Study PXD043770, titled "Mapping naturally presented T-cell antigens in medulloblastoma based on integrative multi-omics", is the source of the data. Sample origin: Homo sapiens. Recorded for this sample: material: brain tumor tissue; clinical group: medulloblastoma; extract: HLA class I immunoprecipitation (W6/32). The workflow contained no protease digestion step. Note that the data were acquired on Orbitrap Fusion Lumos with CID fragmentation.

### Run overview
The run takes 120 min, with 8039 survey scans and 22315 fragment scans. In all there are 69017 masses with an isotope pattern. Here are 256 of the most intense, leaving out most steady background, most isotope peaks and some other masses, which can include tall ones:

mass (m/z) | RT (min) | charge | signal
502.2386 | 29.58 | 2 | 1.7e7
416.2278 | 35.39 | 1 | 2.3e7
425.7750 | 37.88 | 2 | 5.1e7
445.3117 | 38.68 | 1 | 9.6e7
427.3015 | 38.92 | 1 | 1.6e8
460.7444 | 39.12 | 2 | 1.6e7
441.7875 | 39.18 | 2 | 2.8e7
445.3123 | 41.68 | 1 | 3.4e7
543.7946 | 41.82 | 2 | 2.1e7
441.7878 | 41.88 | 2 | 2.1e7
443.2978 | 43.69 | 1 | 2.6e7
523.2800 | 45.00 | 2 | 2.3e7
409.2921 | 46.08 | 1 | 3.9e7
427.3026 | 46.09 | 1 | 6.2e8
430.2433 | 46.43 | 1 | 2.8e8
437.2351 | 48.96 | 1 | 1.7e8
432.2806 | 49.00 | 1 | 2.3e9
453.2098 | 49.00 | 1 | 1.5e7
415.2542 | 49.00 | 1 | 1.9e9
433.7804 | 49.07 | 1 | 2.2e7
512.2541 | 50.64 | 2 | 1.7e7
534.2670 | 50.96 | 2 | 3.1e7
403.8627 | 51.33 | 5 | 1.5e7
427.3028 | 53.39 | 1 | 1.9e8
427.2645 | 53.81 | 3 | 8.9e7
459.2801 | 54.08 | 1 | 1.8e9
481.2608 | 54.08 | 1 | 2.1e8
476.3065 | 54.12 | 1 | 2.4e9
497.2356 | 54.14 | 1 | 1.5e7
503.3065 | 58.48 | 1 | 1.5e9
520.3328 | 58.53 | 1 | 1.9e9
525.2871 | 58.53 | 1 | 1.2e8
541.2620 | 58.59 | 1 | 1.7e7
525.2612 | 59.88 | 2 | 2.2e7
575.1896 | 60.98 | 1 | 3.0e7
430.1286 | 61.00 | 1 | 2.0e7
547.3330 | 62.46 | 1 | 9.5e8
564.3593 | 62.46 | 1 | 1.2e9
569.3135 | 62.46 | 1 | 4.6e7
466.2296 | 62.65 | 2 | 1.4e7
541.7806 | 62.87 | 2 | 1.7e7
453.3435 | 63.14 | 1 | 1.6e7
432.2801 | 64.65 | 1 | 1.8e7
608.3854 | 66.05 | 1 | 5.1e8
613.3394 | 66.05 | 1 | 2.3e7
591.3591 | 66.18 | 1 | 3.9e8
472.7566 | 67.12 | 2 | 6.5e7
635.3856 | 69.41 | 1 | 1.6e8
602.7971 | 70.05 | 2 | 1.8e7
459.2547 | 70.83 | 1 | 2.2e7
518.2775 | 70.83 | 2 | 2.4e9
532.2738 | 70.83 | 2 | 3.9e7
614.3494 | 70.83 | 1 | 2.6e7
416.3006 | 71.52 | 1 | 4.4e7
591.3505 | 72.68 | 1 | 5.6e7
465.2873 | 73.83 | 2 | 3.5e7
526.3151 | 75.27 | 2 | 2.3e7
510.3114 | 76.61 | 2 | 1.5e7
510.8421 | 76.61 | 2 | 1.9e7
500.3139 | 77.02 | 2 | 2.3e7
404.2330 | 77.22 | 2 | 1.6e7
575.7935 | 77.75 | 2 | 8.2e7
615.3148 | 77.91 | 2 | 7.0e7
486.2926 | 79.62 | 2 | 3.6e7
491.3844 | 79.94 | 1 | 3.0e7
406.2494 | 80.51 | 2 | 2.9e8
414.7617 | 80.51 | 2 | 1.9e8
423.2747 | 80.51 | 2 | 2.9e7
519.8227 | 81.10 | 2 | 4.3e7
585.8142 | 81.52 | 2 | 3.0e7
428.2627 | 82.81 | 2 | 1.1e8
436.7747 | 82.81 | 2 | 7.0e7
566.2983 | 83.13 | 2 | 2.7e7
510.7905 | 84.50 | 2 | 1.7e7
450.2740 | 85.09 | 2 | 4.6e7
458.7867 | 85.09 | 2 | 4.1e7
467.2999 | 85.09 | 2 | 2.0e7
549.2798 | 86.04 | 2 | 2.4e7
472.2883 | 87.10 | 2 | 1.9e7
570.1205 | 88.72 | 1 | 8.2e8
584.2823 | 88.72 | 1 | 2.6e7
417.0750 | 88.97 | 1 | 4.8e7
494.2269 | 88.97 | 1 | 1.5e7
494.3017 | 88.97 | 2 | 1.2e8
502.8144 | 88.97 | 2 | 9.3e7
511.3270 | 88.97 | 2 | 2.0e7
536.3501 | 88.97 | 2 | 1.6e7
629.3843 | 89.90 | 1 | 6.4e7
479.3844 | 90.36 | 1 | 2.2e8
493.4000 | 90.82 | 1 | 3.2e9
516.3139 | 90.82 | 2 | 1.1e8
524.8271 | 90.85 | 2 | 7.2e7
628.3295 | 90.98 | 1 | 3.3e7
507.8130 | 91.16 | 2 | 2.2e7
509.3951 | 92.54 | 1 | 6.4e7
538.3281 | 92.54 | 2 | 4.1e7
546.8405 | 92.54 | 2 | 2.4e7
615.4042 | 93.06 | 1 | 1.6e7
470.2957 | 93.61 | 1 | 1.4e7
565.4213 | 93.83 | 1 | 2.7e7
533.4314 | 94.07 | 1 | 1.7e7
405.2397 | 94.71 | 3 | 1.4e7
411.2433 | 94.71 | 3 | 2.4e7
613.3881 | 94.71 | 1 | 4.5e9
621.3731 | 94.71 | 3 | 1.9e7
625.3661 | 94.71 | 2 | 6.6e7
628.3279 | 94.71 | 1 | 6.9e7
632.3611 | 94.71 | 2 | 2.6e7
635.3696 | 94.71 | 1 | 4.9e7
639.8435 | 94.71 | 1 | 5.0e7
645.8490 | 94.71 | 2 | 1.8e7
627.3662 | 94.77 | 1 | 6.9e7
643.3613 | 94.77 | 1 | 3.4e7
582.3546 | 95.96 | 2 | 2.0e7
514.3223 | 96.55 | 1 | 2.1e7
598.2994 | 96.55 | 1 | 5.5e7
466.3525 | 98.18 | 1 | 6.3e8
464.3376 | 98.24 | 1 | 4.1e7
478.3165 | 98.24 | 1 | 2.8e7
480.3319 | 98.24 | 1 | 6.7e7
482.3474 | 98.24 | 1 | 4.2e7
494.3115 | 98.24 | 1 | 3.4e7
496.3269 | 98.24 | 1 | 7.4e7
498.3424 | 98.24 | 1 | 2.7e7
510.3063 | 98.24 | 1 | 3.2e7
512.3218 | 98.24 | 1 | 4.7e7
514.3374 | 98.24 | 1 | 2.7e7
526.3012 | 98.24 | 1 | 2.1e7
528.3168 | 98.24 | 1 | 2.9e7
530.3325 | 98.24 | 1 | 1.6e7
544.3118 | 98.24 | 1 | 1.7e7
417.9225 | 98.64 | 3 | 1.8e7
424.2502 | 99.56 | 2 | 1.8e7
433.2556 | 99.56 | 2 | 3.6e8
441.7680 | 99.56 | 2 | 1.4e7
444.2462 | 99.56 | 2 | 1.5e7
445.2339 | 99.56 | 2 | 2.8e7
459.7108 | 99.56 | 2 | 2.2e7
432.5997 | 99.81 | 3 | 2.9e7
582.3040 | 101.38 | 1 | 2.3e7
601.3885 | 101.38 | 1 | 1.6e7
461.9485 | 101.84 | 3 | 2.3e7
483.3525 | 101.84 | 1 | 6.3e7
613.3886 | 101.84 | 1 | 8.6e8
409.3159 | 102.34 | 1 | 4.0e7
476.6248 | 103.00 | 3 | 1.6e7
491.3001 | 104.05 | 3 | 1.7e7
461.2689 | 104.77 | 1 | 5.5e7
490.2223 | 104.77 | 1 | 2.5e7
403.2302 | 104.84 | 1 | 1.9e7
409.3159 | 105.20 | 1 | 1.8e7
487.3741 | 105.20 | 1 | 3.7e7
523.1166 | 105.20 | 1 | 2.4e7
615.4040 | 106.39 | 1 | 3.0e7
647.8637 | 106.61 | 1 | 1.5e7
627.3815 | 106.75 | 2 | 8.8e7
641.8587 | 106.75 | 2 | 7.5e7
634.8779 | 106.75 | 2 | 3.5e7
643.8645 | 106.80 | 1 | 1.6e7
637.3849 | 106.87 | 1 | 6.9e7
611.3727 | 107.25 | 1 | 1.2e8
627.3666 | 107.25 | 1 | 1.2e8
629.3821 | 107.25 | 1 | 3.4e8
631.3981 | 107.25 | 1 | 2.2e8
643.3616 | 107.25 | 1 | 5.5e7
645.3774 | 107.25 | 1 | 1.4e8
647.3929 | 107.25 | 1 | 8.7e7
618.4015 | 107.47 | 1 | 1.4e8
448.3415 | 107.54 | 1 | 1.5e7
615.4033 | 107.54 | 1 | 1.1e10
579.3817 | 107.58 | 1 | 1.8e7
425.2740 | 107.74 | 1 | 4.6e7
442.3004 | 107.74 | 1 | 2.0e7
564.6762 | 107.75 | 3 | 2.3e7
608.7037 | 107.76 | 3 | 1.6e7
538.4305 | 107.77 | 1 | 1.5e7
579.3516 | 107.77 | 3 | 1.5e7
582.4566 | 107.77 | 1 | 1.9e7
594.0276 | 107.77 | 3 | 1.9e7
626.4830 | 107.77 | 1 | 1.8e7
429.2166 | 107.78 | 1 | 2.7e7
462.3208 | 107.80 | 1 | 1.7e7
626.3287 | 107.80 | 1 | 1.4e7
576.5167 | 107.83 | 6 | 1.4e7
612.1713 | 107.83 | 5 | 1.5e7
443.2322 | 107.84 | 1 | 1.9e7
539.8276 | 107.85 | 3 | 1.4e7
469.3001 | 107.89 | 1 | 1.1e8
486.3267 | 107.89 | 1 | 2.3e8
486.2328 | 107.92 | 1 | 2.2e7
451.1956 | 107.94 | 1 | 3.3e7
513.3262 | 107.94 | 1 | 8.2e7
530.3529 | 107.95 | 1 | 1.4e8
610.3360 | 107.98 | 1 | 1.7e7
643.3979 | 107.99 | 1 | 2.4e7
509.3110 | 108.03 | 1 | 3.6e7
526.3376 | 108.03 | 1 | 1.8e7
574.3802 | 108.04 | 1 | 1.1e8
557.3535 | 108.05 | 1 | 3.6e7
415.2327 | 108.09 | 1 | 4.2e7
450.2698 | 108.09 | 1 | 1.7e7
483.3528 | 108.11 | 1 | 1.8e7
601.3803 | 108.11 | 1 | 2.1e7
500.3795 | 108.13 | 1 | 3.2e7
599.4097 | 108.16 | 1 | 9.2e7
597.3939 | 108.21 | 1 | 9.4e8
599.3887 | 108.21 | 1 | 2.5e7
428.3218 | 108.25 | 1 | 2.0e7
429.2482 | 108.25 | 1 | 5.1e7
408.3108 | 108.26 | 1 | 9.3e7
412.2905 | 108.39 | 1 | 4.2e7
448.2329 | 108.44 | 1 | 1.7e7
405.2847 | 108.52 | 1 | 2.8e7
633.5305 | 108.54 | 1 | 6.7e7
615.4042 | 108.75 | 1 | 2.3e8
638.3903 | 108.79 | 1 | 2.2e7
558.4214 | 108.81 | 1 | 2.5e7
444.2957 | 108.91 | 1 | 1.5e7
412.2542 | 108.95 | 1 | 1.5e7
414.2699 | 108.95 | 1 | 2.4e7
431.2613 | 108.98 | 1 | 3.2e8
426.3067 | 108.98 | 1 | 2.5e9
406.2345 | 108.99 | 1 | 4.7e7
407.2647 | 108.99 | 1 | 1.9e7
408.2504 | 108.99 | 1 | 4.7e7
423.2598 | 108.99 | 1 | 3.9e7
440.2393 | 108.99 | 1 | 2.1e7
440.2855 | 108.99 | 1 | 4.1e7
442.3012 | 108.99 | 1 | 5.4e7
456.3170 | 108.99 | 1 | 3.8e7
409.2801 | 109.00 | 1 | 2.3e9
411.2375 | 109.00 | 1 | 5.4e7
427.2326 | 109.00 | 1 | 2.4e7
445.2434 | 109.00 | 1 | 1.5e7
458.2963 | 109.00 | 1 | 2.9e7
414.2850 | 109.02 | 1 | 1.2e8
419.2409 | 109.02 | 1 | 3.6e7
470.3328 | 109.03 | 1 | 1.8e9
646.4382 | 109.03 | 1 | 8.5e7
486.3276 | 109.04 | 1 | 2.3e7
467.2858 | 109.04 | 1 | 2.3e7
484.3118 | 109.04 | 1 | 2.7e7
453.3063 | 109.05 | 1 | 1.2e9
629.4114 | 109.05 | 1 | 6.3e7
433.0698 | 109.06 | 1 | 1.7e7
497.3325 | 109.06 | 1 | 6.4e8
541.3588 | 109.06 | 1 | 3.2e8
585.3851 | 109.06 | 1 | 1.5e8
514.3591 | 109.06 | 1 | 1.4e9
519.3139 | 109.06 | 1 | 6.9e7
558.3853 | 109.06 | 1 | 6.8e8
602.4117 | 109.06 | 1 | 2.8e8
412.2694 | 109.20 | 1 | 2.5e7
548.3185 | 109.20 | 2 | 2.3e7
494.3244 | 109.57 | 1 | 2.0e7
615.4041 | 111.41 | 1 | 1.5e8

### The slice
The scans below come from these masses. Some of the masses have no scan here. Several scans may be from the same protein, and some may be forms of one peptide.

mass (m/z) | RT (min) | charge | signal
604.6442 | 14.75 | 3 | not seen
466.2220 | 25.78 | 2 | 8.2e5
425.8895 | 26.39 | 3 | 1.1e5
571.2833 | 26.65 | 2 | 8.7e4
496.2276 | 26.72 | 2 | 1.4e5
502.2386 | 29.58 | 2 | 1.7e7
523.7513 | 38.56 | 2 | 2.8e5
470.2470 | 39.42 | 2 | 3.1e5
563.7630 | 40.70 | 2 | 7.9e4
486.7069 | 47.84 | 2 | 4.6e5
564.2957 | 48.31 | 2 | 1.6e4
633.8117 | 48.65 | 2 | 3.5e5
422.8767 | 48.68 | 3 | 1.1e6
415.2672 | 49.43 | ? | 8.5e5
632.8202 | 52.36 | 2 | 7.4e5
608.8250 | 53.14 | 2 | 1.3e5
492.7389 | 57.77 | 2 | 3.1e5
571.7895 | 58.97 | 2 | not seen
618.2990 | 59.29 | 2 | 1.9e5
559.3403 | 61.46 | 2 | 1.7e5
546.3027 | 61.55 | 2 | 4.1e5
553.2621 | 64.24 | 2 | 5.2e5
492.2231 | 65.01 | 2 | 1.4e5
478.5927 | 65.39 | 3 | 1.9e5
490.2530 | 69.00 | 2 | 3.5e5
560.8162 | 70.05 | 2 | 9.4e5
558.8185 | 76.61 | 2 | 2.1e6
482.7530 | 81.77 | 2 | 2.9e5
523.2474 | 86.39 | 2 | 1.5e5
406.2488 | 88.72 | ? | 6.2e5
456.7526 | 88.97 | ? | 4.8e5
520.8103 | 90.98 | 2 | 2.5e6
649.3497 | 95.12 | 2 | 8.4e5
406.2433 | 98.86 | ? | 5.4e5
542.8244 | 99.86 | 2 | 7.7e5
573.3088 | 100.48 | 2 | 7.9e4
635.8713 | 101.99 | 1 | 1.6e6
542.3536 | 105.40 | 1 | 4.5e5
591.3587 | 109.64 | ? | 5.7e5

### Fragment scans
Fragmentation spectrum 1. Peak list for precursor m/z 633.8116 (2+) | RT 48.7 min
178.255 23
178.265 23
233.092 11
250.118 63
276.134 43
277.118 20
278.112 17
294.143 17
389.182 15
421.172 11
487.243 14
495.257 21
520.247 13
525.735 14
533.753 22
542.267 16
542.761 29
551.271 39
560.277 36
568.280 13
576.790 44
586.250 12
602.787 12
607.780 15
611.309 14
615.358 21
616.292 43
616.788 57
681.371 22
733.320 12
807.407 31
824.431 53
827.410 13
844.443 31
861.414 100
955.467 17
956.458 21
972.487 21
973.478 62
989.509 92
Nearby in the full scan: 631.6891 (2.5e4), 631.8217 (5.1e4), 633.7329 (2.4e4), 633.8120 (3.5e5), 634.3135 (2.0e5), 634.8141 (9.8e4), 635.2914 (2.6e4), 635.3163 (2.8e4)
Fragment annotation:
294.143  y2 +QF
586.250  y4 +YE
733.320  y5 +F
861.414  y6 +K
989.509  y7 +K
495.257  y7^2
576.790  y8^2 +Y
278.112  b2 +NY
681.371  b5 +KKF
973.478  b7 +YE
487.243  b7^2
551.271  b8^2 +Q
276.134  y2-18
277.118  y2-17
972.487  y7-17
568.280  y8-17^2
389.182  b3-17
827.410  b6-17
955.467  b7-18
956.458  b7-17
542.267  b8-18^2
542.761  b8-17^2
250.118  a2
421.172  int YEQ
Leading candidate: NYKKFYEQF
Chance of being right: 0.99

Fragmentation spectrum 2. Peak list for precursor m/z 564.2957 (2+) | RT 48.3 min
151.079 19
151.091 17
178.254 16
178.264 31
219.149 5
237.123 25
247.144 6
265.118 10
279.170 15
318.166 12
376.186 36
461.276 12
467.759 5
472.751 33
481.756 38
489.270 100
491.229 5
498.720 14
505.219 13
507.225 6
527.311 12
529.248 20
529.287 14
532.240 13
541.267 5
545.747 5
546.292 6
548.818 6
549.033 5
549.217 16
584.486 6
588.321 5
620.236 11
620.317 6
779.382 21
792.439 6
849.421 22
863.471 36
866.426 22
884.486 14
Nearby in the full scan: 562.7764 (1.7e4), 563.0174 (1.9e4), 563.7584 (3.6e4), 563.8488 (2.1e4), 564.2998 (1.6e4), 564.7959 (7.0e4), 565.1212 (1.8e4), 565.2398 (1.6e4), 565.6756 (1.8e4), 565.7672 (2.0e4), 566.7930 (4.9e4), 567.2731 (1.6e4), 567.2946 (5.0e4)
Fragment annotation:
279.170  y2 +LF
792.439  y6
863.471  y7 +A
265.118  b2 +TY
620.317  b5 +AQR
849.421  b7 +TQ
481.756  b8^2 +L
472.751  b8-18^2
237.123  a2
Leading candidate: TYAQRTQLF
Chance of being right: 0.99

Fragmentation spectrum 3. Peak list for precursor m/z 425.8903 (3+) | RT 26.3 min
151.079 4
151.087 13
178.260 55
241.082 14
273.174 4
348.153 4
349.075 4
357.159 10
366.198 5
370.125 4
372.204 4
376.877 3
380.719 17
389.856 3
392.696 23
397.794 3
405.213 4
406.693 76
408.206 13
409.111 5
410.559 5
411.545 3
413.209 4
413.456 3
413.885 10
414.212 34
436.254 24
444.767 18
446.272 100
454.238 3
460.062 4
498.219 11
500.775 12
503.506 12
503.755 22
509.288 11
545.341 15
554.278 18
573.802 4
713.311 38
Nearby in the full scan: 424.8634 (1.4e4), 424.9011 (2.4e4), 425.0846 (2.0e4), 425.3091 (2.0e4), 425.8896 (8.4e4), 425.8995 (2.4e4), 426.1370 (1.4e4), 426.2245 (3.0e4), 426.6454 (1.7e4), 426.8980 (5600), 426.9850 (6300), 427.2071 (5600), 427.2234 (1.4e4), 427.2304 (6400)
Fragment annotation:
446.272  y4
545.341  y5 +V
273.174  y5^2
380.719  y7^2 +TN
444.767  y8^2 +K
509.288  y9^2 +E
372.204  y7-17^2
436.254  y8-17^2
500.775  y9-17^2
241.082  b2-18
370.125  b3-18
498.219  b4-18
713.311  b6-18
357.159  b6-18^2
406.693  b7-18^2
Leading candidate: EEEKTNVGRTL
Chance of being right: 0.99

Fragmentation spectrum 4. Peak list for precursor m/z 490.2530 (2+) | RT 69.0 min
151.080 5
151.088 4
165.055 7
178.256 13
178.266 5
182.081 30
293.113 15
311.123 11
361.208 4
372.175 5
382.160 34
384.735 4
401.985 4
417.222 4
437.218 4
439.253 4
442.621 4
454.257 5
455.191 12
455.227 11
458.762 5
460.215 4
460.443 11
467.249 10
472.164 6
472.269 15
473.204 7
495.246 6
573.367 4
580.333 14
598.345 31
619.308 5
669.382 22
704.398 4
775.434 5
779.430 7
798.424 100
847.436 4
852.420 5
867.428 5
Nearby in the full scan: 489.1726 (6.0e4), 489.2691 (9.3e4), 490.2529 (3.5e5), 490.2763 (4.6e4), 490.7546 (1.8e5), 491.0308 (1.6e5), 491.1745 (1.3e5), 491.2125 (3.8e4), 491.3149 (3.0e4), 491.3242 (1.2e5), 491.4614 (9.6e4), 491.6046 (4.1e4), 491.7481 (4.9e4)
Fragment annotation:
182.081  y1 +Y
311.123  y2 +E
382.160  y3 +A
495.246  y4 +I
372.175  b3 +EEI
598.345  b5 +II
669.382  b6 +A
798.424  b7 +E
293.113  y2-18
467.249  b4-18
580.333  b5-18
Leading candidate: EEIIIAEY
Chance of being right: 0.99

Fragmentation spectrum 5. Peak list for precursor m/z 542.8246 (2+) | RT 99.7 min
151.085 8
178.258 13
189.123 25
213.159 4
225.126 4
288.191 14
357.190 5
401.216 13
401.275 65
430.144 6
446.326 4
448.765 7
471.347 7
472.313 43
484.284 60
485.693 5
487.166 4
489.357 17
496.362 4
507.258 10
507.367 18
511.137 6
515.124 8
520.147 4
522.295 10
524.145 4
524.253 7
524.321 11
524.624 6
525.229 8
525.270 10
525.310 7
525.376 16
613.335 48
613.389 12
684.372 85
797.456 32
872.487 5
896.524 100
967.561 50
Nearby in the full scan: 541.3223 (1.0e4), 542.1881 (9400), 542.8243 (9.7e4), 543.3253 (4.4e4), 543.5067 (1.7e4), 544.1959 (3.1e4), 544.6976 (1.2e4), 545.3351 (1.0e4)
Fragment annotation:
189.123  y2 +AV
288.191  y3 +V
401.275  y4 +L
472.313  y5 +A
872.487  y8 +WDV
213.159  b2 +VL
613.335  b5 +WDV
684.372  b6 +A
797.456  b7 +L
896.524  b8 +V
967.561  b9 +A
Leading candidate: VLWDVALVAV
Chance of being right: 0.99

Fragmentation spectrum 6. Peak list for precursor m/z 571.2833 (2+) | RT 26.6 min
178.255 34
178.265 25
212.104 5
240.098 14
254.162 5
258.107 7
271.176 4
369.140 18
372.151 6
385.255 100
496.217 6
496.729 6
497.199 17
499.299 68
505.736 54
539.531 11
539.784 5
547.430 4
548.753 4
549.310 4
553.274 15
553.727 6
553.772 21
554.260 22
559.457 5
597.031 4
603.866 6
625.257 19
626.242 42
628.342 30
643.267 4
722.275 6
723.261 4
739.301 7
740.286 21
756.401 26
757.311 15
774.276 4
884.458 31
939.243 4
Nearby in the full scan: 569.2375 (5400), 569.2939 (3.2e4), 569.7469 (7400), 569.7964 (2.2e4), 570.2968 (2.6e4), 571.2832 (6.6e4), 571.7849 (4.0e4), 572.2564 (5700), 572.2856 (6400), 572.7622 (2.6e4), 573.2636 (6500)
Fragment annotation:
385.255  y3 +PRL
499.299  y4 +N
628.342  y5 +E
756.401  y6 +Q
884.458  y7 +Q
258.107  b2 +QE
643.267  b5 +QQE
757.311  b6 +N
505.736  b8^2 +PR
271.176  y2-17
240.098  b2-18
369.140  b3-17
496.217  b4-18
497.199  b4-17
625.257  b5-18
626.242  b5-17
739.301  b6-18
740.286  b6-17
496.729  b8-18^2
212.104  int NP
254.162  int PR
372.151  int QEN
Leading candidate: QEQQENPRL
Chance of being right: 0.99

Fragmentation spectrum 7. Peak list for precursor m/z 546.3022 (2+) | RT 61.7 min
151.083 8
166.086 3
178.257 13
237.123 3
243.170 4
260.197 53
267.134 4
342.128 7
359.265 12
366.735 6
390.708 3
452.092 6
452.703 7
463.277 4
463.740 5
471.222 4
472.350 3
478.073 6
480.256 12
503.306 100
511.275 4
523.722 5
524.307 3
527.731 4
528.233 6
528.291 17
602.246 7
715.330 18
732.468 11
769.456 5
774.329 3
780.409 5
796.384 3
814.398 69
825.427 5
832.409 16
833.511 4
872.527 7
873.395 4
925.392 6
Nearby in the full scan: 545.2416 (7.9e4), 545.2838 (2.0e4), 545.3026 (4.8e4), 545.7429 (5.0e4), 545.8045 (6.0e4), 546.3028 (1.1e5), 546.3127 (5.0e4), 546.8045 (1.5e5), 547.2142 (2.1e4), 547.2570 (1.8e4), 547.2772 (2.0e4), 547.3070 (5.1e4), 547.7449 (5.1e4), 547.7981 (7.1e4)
Fragment annotation:
260.197  y2 +KI
359.265  y3 +V
472.350  y4 +L
732.468  y6 +PY
366.735  y6^2
833.511  y7 +T
832.409  b7
243.170  y2-17
342.128  b3-18
602.246  b5-18
715.330  b6-18
814.398  b7-18
Leading candidate: EETPYLVKI
Chance of being right: 0.75
Close rivals: EETPYLVKL 0.25
The sequence fits with Ile and with Leu.

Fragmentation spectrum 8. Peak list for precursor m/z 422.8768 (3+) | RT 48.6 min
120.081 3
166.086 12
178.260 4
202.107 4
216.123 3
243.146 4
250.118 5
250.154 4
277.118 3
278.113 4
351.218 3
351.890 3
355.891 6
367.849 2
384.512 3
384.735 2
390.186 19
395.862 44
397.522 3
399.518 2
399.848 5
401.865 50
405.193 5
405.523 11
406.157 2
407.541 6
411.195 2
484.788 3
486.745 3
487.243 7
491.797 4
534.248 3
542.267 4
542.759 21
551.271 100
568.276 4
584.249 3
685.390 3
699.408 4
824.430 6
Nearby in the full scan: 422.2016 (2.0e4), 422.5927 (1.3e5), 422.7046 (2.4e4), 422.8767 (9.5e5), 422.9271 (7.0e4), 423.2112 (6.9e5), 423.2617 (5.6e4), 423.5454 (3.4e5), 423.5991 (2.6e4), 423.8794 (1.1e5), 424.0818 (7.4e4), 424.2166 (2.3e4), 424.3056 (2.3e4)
The same neutral mass as scan 1, at another charge and at about the same time. Recurring here: that scan's b2, b7^2 and b8^2.
Fragment annotation:
166.086  y1 +F
278.113  b2 +NY
487.243  b7^2
551.271  b8^2 +Q
277.118  y2-17
406.157  y3-17
486.745  y7-17^2
568.276  y8-17^2
542.267  b8-18^2
542.759  b8-17^2
250.118  a2
120.081  Imm-F
Leading candidate: NYKKFYEQF
Chance of being right: 0.90

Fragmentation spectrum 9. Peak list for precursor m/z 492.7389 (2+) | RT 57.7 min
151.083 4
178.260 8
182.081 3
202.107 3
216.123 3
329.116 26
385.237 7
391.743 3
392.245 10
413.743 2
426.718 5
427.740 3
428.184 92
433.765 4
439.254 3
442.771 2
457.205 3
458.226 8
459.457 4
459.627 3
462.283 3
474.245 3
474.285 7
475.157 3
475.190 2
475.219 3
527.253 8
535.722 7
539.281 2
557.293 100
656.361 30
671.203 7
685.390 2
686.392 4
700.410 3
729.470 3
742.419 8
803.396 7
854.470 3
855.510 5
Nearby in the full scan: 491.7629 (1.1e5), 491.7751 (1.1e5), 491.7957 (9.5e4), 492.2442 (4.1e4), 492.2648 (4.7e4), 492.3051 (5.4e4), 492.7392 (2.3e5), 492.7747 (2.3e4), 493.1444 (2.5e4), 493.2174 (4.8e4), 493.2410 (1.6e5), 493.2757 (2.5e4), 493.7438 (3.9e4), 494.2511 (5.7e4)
Fragment annotation:
182.081  y1 +Y
329.116  y2 +M[+15.9949]
428.184  y3 +V
527.253  y4 +V
458.226  b4
557.293  b5 +V
656.361  b6 +V
803.396  b7 +M[+15.9949]
539.281  b5-18
Leading candidate: SEQLVVM[+15.9949]Y
Chance of being right: 0.99

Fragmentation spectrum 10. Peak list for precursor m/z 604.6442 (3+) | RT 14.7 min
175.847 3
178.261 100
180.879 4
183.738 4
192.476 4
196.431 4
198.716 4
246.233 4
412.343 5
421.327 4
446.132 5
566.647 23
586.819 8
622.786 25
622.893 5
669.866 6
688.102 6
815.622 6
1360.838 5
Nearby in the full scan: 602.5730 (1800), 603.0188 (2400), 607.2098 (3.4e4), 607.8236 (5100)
Fragment annotation: nothing assigned
Leading candidate: unknown

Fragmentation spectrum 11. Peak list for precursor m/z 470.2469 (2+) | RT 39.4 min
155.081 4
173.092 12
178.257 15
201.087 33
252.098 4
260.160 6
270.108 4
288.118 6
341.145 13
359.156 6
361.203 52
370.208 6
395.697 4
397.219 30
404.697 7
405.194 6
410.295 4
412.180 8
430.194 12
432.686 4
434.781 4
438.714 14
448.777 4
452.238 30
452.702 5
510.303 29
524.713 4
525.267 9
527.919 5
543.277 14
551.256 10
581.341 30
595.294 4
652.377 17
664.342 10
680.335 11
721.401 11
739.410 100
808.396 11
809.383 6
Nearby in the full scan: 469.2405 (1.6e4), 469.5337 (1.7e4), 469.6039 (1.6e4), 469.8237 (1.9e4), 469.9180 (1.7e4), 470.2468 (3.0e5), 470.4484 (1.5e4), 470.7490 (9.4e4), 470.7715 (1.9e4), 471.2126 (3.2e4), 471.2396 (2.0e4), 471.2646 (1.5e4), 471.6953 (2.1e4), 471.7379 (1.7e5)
Fragment annotation:
260.160  y3 +AGL
397.219  y4 +H
510.303  y5 +L
581.341  y6 +A
652.377  y7 +A
739.410  y8 +S
370.208  y8^2
201.087  b2 +AE
288.118  b3 +S
359.156  b4 +A
430.194  b5 +A
543.277  b6 +L
680.335  b7 +H
808.396  b9 +AG
404.697  b9^2
721.401  y8-18
361.203  y8-18^2
270.108  b3-18
341.145  b4-18
412.180  b5-18
525.267  b6-18
395.697  b9-18^2
173.092  a2
Leading candidate: AESAALHAGL
Chance of being right: 0.99

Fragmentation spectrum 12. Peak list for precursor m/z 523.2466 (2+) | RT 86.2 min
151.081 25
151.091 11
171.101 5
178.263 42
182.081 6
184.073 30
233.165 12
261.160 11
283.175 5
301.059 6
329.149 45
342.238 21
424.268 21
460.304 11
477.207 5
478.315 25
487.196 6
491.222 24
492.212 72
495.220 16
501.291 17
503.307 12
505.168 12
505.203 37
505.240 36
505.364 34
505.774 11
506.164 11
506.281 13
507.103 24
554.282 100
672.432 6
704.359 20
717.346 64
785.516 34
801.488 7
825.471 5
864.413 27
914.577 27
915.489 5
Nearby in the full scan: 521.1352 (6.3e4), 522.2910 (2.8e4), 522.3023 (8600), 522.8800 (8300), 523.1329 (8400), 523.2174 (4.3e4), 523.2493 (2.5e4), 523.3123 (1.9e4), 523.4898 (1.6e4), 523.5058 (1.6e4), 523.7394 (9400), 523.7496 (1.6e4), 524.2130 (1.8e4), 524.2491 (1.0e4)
Fragment annotation:
182.081  y1 +Y
329.149  y2 +F
492.212  y3 +Y
704.359  y5 +LV
554.282  b5
717.346  b6 +Y
864.413  b7 +F
Leading candidate: DEPLVYFY
Chance of being right: 0.99

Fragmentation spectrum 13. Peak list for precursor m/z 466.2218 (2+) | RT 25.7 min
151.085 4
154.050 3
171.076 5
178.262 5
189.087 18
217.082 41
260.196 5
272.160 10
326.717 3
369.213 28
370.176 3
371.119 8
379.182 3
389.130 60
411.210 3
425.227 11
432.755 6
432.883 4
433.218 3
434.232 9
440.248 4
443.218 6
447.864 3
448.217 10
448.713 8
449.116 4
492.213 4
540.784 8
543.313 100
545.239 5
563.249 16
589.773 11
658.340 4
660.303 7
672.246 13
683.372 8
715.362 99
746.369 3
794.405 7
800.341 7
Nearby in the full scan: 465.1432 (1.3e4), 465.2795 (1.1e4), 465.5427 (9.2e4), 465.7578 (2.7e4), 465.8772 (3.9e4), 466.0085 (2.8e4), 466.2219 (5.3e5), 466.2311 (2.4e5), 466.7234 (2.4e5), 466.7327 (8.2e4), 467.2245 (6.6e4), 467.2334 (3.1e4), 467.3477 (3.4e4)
Fragment annotation:
260.196  y2 +KL
543.313  y5 +PGE
272.160  y5^2
658.340  y6 +D
715.362  y7 +G
217.082  b2 +SE
389.130  b4 +GD
672.246  b7 +PGE
800.341  b8 +K
371.119  b4-18
189.087  a2
Leading candidate: SEGDPGEKL
Chance of being right: 0.99
Likely co-fragmented peptide: M[+15.9949]TDKAPPGV (2+, m/z 466.23): y4 369.213, y5 440.248, b4 492.213, b5 563.249, b6 660.303, y7 683.372

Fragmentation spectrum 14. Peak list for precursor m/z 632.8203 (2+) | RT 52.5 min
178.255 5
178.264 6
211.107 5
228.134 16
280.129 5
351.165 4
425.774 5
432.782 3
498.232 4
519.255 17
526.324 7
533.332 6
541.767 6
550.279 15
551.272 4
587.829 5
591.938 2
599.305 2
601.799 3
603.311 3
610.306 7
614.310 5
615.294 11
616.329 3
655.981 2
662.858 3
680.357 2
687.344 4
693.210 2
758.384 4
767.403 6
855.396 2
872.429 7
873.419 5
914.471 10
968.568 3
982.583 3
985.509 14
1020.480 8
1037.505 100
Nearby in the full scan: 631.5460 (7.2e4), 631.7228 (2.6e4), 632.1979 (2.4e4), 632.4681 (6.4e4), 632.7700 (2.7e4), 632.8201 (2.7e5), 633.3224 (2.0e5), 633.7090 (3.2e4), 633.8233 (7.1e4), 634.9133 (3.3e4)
Fragment annotation:
280.129  y2 +NF
351.165  y3 +A
498.232  y4 +F
1037.505  y9
519.255  y9^2
228.134  b2 +VQ
767.403  b7
914.471  b8 +F
985.509  b9 +A
550.279  b10^2 +N
1020.480  y9-17
211.107  b2-17
541.767  b10-17^2
687.344  int PKQDAF
Leading candidate: VQPKQDAFANF
Chance of being right: 0.99

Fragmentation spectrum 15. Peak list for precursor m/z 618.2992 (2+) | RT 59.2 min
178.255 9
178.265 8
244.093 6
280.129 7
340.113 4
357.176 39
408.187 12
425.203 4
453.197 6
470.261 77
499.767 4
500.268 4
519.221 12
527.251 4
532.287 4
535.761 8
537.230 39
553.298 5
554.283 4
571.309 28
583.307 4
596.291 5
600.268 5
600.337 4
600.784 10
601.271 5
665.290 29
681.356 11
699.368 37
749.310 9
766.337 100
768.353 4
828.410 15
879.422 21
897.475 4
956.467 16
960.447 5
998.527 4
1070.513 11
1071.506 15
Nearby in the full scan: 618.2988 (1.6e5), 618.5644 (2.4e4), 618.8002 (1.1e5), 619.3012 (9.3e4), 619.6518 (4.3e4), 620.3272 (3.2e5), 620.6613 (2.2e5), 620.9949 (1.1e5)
Fragment annotation:
280.129  y2 +NF
408.187  y3 +Q
537.230  y4 +E
665.290  y5 +Q
766.337  y6 +T
879.422  y7 +L
244.093  b2 +NE
357.176  b3 +I
470.261  b4 +L
571.309  b5 +T
699.368  b6 +Q
828.410  b7 +E
956.467  b8 +Q
1070.513  b9 +N
519.221  y4-18
749.310  y6-17
553.298  b5-18
554.283  b5-17
681.356  b6-18
Leading candidate: NEILTQEQNF
Chance of being right: 0.99

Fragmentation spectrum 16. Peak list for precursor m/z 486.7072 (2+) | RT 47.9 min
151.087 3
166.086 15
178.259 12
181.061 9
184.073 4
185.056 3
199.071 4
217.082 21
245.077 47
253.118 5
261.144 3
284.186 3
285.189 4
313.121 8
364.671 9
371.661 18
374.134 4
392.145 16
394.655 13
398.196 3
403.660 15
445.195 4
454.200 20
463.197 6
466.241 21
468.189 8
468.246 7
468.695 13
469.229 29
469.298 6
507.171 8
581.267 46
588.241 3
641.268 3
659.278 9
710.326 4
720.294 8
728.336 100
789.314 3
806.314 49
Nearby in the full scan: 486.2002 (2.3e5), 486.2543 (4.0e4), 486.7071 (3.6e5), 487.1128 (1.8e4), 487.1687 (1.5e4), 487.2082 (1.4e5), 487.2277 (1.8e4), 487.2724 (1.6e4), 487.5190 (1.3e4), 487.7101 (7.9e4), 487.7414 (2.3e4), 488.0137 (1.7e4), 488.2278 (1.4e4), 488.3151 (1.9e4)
Fragment annotation:
166.086  y1 +F
253.118  y2 +S
466.241  y4 +GR
581.267  y5 +D
728.336  y6 +F
364.671  y6^2
245.077  b2 +DE
392.145  b3 +F
507.171  b4 +D
720.294  b6 +GR
710.326  y6-18
374.134  b3-18
789.314  b7-18
217.082  a2
Leading candidate: DEFDGRSF
Chance of being right: 0.99

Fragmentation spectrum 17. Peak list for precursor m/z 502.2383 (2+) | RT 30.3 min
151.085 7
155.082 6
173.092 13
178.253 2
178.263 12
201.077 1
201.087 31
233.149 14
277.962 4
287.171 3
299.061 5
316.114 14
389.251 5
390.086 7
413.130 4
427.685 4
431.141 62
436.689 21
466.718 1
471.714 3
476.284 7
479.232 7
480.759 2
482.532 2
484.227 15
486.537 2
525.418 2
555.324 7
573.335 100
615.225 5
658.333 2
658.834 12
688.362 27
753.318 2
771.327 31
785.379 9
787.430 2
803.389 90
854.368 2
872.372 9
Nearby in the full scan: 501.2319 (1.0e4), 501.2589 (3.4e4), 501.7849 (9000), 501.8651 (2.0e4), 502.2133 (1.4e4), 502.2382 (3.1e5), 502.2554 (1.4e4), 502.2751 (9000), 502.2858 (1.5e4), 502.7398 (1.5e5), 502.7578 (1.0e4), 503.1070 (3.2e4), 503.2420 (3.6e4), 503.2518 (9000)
Fragment annotation:
233.149  y2 +TL
389.251  y3 +R
476.284  y4 +S
573.335  y5 +P
287.171  y5^2
688.362  y6 +D
803.389  y7 +D
466.718  y8^2 +E
201.087  b2 +AE
316.114  b3 +D
431.141  b4 +D
615.225  b6 +PS
771.327  b7 +R
872.372  b8 +T
436.689  b8^2
555.324  y5-18
785.379  y7-18
413.130  b4-18
753.318  b7-18
854.368  b8-18
427.685  b8-18^2
173.092  a2
Leading candidate: AEDDPSRTL
Chance of being right: 0.99

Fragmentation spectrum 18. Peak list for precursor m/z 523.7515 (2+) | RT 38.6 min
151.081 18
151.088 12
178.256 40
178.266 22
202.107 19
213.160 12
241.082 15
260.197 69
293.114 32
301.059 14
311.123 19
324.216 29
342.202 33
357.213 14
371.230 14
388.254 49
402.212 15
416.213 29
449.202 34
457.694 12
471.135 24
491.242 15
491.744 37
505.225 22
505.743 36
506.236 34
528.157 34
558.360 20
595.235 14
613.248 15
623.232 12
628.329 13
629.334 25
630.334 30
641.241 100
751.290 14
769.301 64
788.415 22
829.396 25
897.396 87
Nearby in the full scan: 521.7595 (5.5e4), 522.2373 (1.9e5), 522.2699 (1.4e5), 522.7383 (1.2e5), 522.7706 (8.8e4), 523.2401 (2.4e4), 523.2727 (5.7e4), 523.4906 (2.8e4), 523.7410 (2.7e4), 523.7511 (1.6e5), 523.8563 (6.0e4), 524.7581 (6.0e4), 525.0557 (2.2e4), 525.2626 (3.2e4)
Fragment annotation:
260.197  y2 +KI
388.254  y3 +Q
558.360  y5 +GL
788.415  y7 +DD
371.230  y3-17
241.082  b2-18
471.135  b4-18
528.157  b5-18
641.241  b6-18
769.301  b7-18
897.396  b8-18
449.202  b8-18^2
Leading candidate: EEDDGLQKI
Chance of being right: 0.99

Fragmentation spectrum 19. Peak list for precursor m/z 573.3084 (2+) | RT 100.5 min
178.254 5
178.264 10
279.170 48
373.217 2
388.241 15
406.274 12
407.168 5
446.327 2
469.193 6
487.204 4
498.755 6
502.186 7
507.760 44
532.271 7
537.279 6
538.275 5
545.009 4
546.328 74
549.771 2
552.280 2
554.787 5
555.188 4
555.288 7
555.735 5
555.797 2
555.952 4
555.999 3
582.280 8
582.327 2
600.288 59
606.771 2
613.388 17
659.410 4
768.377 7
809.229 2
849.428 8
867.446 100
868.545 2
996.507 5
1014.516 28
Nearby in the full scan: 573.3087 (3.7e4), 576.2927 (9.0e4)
Fragment annotation:
279.170  y2 +FL
546.328  y5 +PAV
659.410  y6 +L
487.204  b4
600.288  b5 +L
768.377  b7 +PA
867.446  b8 +V
1014.516  b9 +F
469.193  b4-18
582.280  b5-18
849.428  b8-18
996.507  b9-18
Leading candidate: EELDLPAVFL
Chance of being right: 0.99

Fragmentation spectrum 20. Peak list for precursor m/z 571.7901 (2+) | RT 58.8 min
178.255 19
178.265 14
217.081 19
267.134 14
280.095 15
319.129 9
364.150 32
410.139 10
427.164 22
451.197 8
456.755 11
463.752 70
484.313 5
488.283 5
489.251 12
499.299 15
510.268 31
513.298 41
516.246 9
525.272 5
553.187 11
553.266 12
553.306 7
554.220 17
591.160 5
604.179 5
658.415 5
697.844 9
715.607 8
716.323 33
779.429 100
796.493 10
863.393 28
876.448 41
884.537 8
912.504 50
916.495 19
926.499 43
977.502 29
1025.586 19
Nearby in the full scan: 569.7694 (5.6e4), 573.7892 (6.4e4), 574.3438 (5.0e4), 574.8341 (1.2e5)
Fragment annotation:
267.134  y2 +TF
779.429  y7
926.499  y8 +F
463.752  y8^2
217.081  b2 +SE
364.150  b3 +F
876.448  b8
977.502  b9 +T
489.251  b9^2
Leading candidate: SEFPSKSITF
Chance of being right: 0.90

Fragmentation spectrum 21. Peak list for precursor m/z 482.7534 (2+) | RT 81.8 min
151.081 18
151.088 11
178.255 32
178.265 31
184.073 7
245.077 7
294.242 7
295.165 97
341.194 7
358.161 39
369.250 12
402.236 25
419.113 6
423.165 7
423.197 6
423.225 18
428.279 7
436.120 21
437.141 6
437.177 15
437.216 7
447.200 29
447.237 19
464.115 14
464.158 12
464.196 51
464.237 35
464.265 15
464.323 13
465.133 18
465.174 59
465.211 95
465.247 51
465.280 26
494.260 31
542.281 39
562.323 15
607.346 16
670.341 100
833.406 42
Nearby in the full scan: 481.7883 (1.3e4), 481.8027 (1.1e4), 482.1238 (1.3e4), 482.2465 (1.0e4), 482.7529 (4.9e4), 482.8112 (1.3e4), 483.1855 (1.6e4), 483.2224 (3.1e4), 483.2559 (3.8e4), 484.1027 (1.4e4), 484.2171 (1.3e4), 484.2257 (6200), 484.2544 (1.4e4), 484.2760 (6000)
Fragment annotation:
295.165  y2 +YL
423.225  y3 +Q
494.260  y4 +A
607.346  y5 +L
245.077  b2 +DE
358.161  b3 +I
542.281  b5 +LA
670.341  b6 +Q
833.406  b7 +Y
Leading candidate: DEILAQYL
Chance of being right: 0.99

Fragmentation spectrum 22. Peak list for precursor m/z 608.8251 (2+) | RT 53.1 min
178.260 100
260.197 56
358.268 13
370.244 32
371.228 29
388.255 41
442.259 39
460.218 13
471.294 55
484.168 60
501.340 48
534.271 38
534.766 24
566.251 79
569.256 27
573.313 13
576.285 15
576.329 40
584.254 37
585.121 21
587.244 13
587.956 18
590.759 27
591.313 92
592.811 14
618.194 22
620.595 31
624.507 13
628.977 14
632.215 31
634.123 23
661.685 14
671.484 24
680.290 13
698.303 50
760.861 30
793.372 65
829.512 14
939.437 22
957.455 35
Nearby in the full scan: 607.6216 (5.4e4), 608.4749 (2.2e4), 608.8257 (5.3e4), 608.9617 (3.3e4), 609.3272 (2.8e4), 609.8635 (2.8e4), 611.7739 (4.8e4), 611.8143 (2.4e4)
Fragment annotation:
260.197  y2 +KL
388.255  y3 +Q
501.340  y4 +L
829.512  y7 +NIT
957.455  b8
370.244  y3-18
371.228  y3-17
484.168  b4-18
698.303  b6-18
939.437  b8-18
534.271  b9-18^2
534.766  b9-17^2
471.294  int TLQK
Leading candidate: EEENITLQKL
Chance of being right: 0.90

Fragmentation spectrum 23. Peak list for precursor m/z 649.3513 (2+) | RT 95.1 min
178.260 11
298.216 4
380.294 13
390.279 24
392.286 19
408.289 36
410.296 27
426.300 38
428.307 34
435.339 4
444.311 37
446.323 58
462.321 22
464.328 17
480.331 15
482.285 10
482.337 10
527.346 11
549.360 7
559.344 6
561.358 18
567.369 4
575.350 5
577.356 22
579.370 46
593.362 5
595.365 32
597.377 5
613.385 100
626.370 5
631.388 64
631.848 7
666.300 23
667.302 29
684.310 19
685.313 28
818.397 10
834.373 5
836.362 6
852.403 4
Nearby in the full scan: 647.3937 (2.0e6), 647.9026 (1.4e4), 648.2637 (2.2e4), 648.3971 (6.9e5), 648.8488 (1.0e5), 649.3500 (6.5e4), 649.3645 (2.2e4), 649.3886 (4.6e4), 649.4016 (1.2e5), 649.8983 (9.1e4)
Fragment annotation: nothing assigned
Leading candidate: unassigned

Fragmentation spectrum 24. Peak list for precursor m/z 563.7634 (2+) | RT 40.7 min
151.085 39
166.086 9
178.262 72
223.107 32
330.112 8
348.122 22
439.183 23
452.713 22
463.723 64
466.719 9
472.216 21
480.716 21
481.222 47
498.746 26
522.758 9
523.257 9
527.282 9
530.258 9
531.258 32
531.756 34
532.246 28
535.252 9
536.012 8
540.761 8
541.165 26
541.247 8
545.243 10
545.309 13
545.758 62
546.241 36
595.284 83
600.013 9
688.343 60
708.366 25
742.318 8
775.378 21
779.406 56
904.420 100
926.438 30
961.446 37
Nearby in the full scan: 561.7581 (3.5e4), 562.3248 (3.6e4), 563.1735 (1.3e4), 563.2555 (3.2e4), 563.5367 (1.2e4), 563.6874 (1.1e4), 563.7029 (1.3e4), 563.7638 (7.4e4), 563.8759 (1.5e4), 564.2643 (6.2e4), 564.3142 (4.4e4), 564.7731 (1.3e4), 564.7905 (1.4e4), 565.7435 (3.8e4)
Fragment annotation:
166.086  y1 +F
223.107  y2 +G
439.183  y4 +SE
595.284  y5 +R
708.366  y6 +L
779.406  y7 +A
926.438  y8 +M[+15.9949]
463.723  y8^2
348.122  b3 +AEM[+15.9949]
532.246  b5 +AL
688.343  b6 +R
775.378  b7 +S
904.420  b8 +E
452.713  b8^2
961.446  b9 +G
481.222  b9^2
330.112  b3-18
472.216  b9-18^2
Leading candidate: AEM[+15.9949]ALRSEGF
Chance of being right: 0.99

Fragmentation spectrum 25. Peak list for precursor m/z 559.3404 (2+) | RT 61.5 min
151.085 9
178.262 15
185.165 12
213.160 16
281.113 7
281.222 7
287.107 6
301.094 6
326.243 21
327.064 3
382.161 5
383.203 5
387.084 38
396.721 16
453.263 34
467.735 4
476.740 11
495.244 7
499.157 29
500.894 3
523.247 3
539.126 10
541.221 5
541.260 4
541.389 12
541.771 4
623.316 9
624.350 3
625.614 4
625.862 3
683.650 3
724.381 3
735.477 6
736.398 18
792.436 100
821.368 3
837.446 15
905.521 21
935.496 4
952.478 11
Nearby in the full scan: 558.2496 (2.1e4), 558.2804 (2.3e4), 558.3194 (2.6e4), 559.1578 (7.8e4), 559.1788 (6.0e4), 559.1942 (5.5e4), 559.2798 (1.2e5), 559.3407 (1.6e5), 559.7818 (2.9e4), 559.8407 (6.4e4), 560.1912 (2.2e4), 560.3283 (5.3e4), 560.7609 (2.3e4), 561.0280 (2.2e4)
Fragment annotation:
383.203  y3 +HQV
624.350  y6 +GAL
792.436  y8 +PA
396.721  y8^2
905.521  y9 +L
453.263  y9^2
213.160  b2 +IV
326.243  b3 +L
735.477  b8
185.165  a2
Leading candidate: IVLPAGALHQV
Chance of being right: 0.90

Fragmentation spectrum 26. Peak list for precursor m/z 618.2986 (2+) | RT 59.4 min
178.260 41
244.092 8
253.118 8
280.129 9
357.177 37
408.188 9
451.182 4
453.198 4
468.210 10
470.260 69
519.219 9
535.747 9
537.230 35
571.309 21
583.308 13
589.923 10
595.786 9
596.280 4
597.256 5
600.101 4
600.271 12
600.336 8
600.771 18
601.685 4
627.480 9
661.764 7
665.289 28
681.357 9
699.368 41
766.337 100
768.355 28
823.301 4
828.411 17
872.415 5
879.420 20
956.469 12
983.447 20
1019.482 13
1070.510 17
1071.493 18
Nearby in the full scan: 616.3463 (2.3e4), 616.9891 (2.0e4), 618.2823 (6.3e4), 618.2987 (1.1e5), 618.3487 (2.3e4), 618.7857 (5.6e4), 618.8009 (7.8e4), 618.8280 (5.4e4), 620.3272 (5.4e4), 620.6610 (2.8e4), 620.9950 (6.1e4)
Same precursor as scan 15 and at about the same time. Shared peaks include scan 15's b8, b9, y2, y3, y4, y5, y6 and y7.
Fragment annotation:
280.129  y2 +NF
408.188  y3 +Q
537.230  y4 +E
665.289  y5 +Q
766.337  y6 +T
879.420  y7 +L
244.092  b2 +NE
357.177  b3 +I
470.260  b4 +L
571.309  b5 +T
699.368  b6 +Q
828.411  b7 +E
956.469  b8 +Q
1070.510  b9 +N
519.219  y4-18
681.357  b6-18
Leading candidate: NEILTQEQNF
Chance of being right: 0.99

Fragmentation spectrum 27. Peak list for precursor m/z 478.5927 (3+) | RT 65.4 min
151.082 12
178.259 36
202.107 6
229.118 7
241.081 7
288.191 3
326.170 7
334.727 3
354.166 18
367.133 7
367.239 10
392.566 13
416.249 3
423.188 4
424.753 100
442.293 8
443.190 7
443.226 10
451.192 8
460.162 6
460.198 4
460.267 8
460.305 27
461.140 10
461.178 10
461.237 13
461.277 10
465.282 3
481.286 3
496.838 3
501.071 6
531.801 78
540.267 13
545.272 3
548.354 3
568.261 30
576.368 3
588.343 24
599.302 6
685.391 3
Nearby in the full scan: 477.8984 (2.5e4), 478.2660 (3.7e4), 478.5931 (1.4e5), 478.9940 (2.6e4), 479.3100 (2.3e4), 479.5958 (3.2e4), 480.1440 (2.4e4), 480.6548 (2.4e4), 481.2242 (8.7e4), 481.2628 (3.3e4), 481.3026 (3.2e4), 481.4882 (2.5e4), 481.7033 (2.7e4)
Fragment annotation:
548.354  y4
367.239  y6^2 +GK
424.753  y7^2 +D
531.801  y9^2 +DV
588.343  y10^2 +I
392.566  y10^3
465.282  y8-18^2
241.081  b2-18
354.166  b3-18
568.261  b5-18
229.118  int ID
Leading candidate: EEIDVDGKFIRL
Chance of being right: 0.90

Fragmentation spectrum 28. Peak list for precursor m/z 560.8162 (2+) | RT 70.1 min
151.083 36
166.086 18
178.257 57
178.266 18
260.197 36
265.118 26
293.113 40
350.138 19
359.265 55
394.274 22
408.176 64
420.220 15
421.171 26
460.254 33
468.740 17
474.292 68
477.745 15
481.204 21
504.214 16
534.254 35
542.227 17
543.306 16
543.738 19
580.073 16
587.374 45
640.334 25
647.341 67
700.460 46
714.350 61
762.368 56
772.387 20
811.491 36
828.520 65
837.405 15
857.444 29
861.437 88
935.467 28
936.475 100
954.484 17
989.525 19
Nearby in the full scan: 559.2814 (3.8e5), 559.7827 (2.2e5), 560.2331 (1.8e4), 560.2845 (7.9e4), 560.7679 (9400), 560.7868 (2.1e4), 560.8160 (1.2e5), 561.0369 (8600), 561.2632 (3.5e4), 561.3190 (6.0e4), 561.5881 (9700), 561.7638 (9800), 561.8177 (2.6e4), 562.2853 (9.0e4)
Fragment annotation:
260.197  y2 +KL
359.265  y3 +V
474.292  y4 +D
587.374  y5 +L
700.460  y6 +L
828.520  y7 +Q
293.113  b2 +YE
421.171  b3 +Q
534.254  b4 +L
647.341  b5 +L
762.368  b6 +D
861.437  b7 +V
989.525  b8 +K
811.491  y7-17
265.118  a2
Leading candidate: YEQLLDVKL
Chance of being right: 0.90
Close rivals: YEQLLDVKI 0.10
The sequence fits with Ile and with Leu.

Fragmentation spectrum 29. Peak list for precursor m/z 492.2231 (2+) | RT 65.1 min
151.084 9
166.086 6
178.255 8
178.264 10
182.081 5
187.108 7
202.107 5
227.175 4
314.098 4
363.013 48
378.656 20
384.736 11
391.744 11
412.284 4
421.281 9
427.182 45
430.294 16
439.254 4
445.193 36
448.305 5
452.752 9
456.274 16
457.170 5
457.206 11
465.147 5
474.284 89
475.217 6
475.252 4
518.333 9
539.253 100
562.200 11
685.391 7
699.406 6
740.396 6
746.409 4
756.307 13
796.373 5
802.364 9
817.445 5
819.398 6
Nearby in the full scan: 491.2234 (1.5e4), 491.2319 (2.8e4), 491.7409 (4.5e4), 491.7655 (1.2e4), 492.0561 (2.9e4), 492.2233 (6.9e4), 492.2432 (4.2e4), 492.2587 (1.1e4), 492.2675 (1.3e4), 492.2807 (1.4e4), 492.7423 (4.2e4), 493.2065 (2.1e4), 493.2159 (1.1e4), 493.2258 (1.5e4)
Fragment annotation:
182.081  y1 +Y
539.253  y4 +PIM[+15.9949]
445.193  b4
802.364  b7 +PIM[+15.9949]
475.252  y4-64
314.098  b3-18
427.182  b4-18
Leading candidate: DESIPIM[+15.9949]Y
Chance of being right: 0.90

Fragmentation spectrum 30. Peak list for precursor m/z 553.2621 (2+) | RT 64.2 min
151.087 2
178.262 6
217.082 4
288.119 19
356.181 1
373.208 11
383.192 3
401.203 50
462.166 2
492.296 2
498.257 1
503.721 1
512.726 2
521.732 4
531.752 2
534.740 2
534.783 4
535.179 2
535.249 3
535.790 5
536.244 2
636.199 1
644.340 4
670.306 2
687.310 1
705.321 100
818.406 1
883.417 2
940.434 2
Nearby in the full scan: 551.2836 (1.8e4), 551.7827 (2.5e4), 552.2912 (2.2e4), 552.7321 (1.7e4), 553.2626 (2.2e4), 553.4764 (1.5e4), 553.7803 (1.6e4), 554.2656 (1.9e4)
Fragment annotation:
705.321  y7
818.406  y8 +L
217.082  b2 +SE
288.119  b3 +A
401.203  b4 +L
498.257  b5 +P
670.306  b7 +GD
883.417  b9 +NV
940.434  b10 +G
687.310  y7-18
383.192  b4-18
373.208  a4
Leading candidate: SEALPGDNVGF
Chance of being right: 0.99

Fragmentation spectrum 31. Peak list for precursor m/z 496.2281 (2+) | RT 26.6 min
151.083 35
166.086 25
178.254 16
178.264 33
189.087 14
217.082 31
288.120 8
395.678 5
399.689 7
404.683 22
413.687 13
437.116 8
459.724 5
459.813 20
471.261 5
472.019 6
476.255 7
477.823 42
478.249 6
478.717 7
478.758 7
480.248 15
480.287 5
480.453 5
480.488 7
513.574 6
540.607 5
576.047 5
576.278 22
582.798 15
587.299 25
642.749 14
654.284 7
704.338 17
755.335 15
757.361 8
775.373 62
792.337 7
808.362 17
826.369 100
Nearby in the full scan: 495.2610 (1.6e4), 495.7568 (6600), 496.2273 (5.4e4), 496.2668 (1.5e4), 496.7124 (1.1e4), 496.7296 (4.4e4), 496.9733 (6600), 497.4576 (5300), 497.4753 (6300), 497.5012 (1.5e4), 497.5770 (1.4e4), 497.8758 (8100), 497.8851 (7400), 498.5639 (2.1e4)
Fragment annotation:
166.086  y1 +F
576.278  y5
704.338  y6 +Q
775.373  y7 +A
217.082  b2 +SE
288.120  b3 +A
654.284  b6 +QTH
755.335  b7 +T
826.369  b8 +A
413.687  b8^2
757.361  y7-18
808.362  b8-18
404.683  b8-18^2
189.087  a2
Leading candidate: SEAQTHTAF
Chance of being right: 0.99

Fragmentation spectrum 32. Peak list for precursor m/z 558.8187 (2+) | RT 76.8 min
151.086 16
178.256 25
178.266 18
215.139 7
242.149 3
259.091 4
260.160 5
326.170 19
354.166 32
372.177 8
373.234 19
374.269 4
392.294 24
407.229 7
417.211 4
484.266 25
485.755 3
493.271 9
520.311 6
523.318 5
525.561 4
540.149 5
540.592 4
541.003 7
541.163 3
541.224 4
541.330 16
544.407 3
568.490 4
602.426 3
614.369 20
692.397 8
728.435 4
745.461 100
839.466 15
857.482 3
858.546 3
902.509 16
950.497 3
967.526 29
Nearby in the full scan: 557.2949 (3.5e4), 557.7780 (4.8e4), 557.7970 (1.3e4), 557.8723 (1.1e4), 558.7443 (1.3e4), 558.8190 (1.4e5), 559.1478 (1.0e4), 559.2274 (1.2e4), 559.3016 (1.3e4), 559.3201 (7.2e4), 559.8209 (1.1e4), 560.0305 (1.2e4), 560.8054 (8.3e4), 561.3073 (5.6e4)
Fragment annotation:
260.160  y2 +QI
407.229  y3 +F
520.311  y4 +I
745.461  y6 +PK
373.234  y6^2
858.546  y7 +I
259.091  b2 +EE
372.177  b3 +I
857.482  b7
493.271  b8^2 +Q
242.149  y2-18
728.435  y6-17
354.166  b3-18
692.397  b6-18
839.466  b7-18
967.526  b8-18
484.266  b8-18^2
614.369  int PKIFQ
Leading candidate: EEIPKIFQI
Chance of being right: 0.99

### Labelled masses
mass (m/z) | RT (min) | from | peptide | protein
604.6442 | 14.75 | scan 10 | unassigned | -
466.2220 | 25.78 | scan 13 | SEGDPGEKL | NACC2
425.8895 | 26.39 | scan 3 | EEEKTNVGRTL | RSF1
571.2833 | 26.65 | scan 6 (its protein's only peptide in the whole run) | QEQQENPRL | EVI5L (rests on one peptide)
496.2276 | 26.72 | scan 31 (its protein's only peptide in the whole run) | SEAQTHTAF | JCAD (rests on one peptide)
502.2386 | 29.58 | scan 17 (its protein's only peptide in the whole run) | AEDDPSRTL | ZFPM1 (rests on one peptide)
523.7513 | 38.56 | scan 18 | EEDDGLQKI | C2orf74
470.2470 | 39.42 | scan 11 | AESAALHAGL | TACC1
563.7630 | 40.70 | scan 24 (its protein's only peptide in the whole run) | AEM[+15.9949]ALRSEGF | BTBD6 (rests on one peptide)
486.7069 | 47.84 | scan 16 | DEFDGRSF | TJP2
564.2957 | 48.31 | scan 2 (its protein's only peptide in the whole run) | TYAQRTQLF | MKLN1 (rests on one peptide)
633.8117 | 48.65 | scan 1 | NYKKFYEQF | HSP90AA1
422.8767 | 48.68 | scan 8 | NYKKFYEQF | HSP90AA1
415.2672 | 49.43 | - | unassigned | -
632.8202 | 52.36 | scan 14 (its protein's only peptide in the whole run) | VQPKQDAFANF | CLINT1 (rests on one peptide)
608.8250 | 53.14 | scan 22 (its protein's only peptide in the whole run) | EEENITLQKL | BICD1 (rests on one peptide)
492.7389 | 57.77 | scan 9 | SEQLVVM[+15.9949]Y | NACC2
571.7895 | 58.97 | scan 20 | SEFPSKSITF | PHF3
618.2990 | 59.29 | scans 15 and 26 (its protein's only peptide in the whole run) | NEILTQEQNF | DENND2C (rests on one peptide)
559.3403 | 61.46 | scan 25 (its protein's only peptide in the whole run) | IVLPAGALHQV | JMJD1C (rests on one peptide)
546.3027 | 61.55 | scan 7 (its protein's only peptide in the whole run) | EETPYLVKI (I or L uncertain) | DVL2 (or a close relative) (rests on one peptide)
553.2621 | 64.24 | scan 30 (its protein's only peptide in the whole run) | SEALPGDNVGF | EEF1A1 (or a close relative) (rests on one peptide)
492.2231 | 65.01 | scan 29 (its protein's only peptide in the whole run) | DESIPIM[+15.9949]Y | ZZZ3 (rests on one peptide)
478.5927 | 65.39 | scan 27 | EEIDVDGKFIRL | LMNB1
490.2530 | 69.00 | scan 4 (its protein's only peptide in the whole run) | EEIIIAEY | NUB1 (rests on one peptide)
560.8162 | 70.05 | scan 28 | YEQLLDVKL | LMNB1 (or a close relative)
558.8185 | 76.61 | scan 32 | EEIPKIFQI | ROCK1
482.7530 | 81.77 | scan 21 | DEILAQYL | HTT
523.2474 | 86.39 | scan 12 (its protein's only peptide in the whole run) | DEPLVYFY | ACSL1 (rests on one peptide)
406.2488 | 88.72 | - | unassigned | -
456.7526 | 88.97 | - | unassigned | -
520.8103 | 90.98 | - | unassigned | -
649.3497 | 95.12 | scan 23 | unassigned | -
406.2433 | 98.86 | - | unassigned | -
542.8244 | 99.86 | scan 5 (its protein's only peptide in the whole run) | VLWDVALVAV | GP9 (rests on one peptide)
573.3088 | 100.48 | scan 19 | EELDLPAVFL | FDPS
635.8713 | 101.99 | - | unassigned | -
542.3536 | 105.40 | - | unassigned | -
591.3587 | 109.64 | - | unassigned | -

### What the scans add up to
- Scans 9 and 13: 2 peptides of Nucleus accumbens-associated protein 2 (NACC2, Q96BF6). These scans cover residues 95-102 and 338-346 of its 587 residues.
- Scans 27 and 28: 2 peptides of Lamin-B1 (LMNB1, P20700). These scans cover residues 360-368 and 445-456 of its 586 residues. 1 of the peptides could also come from a close relative.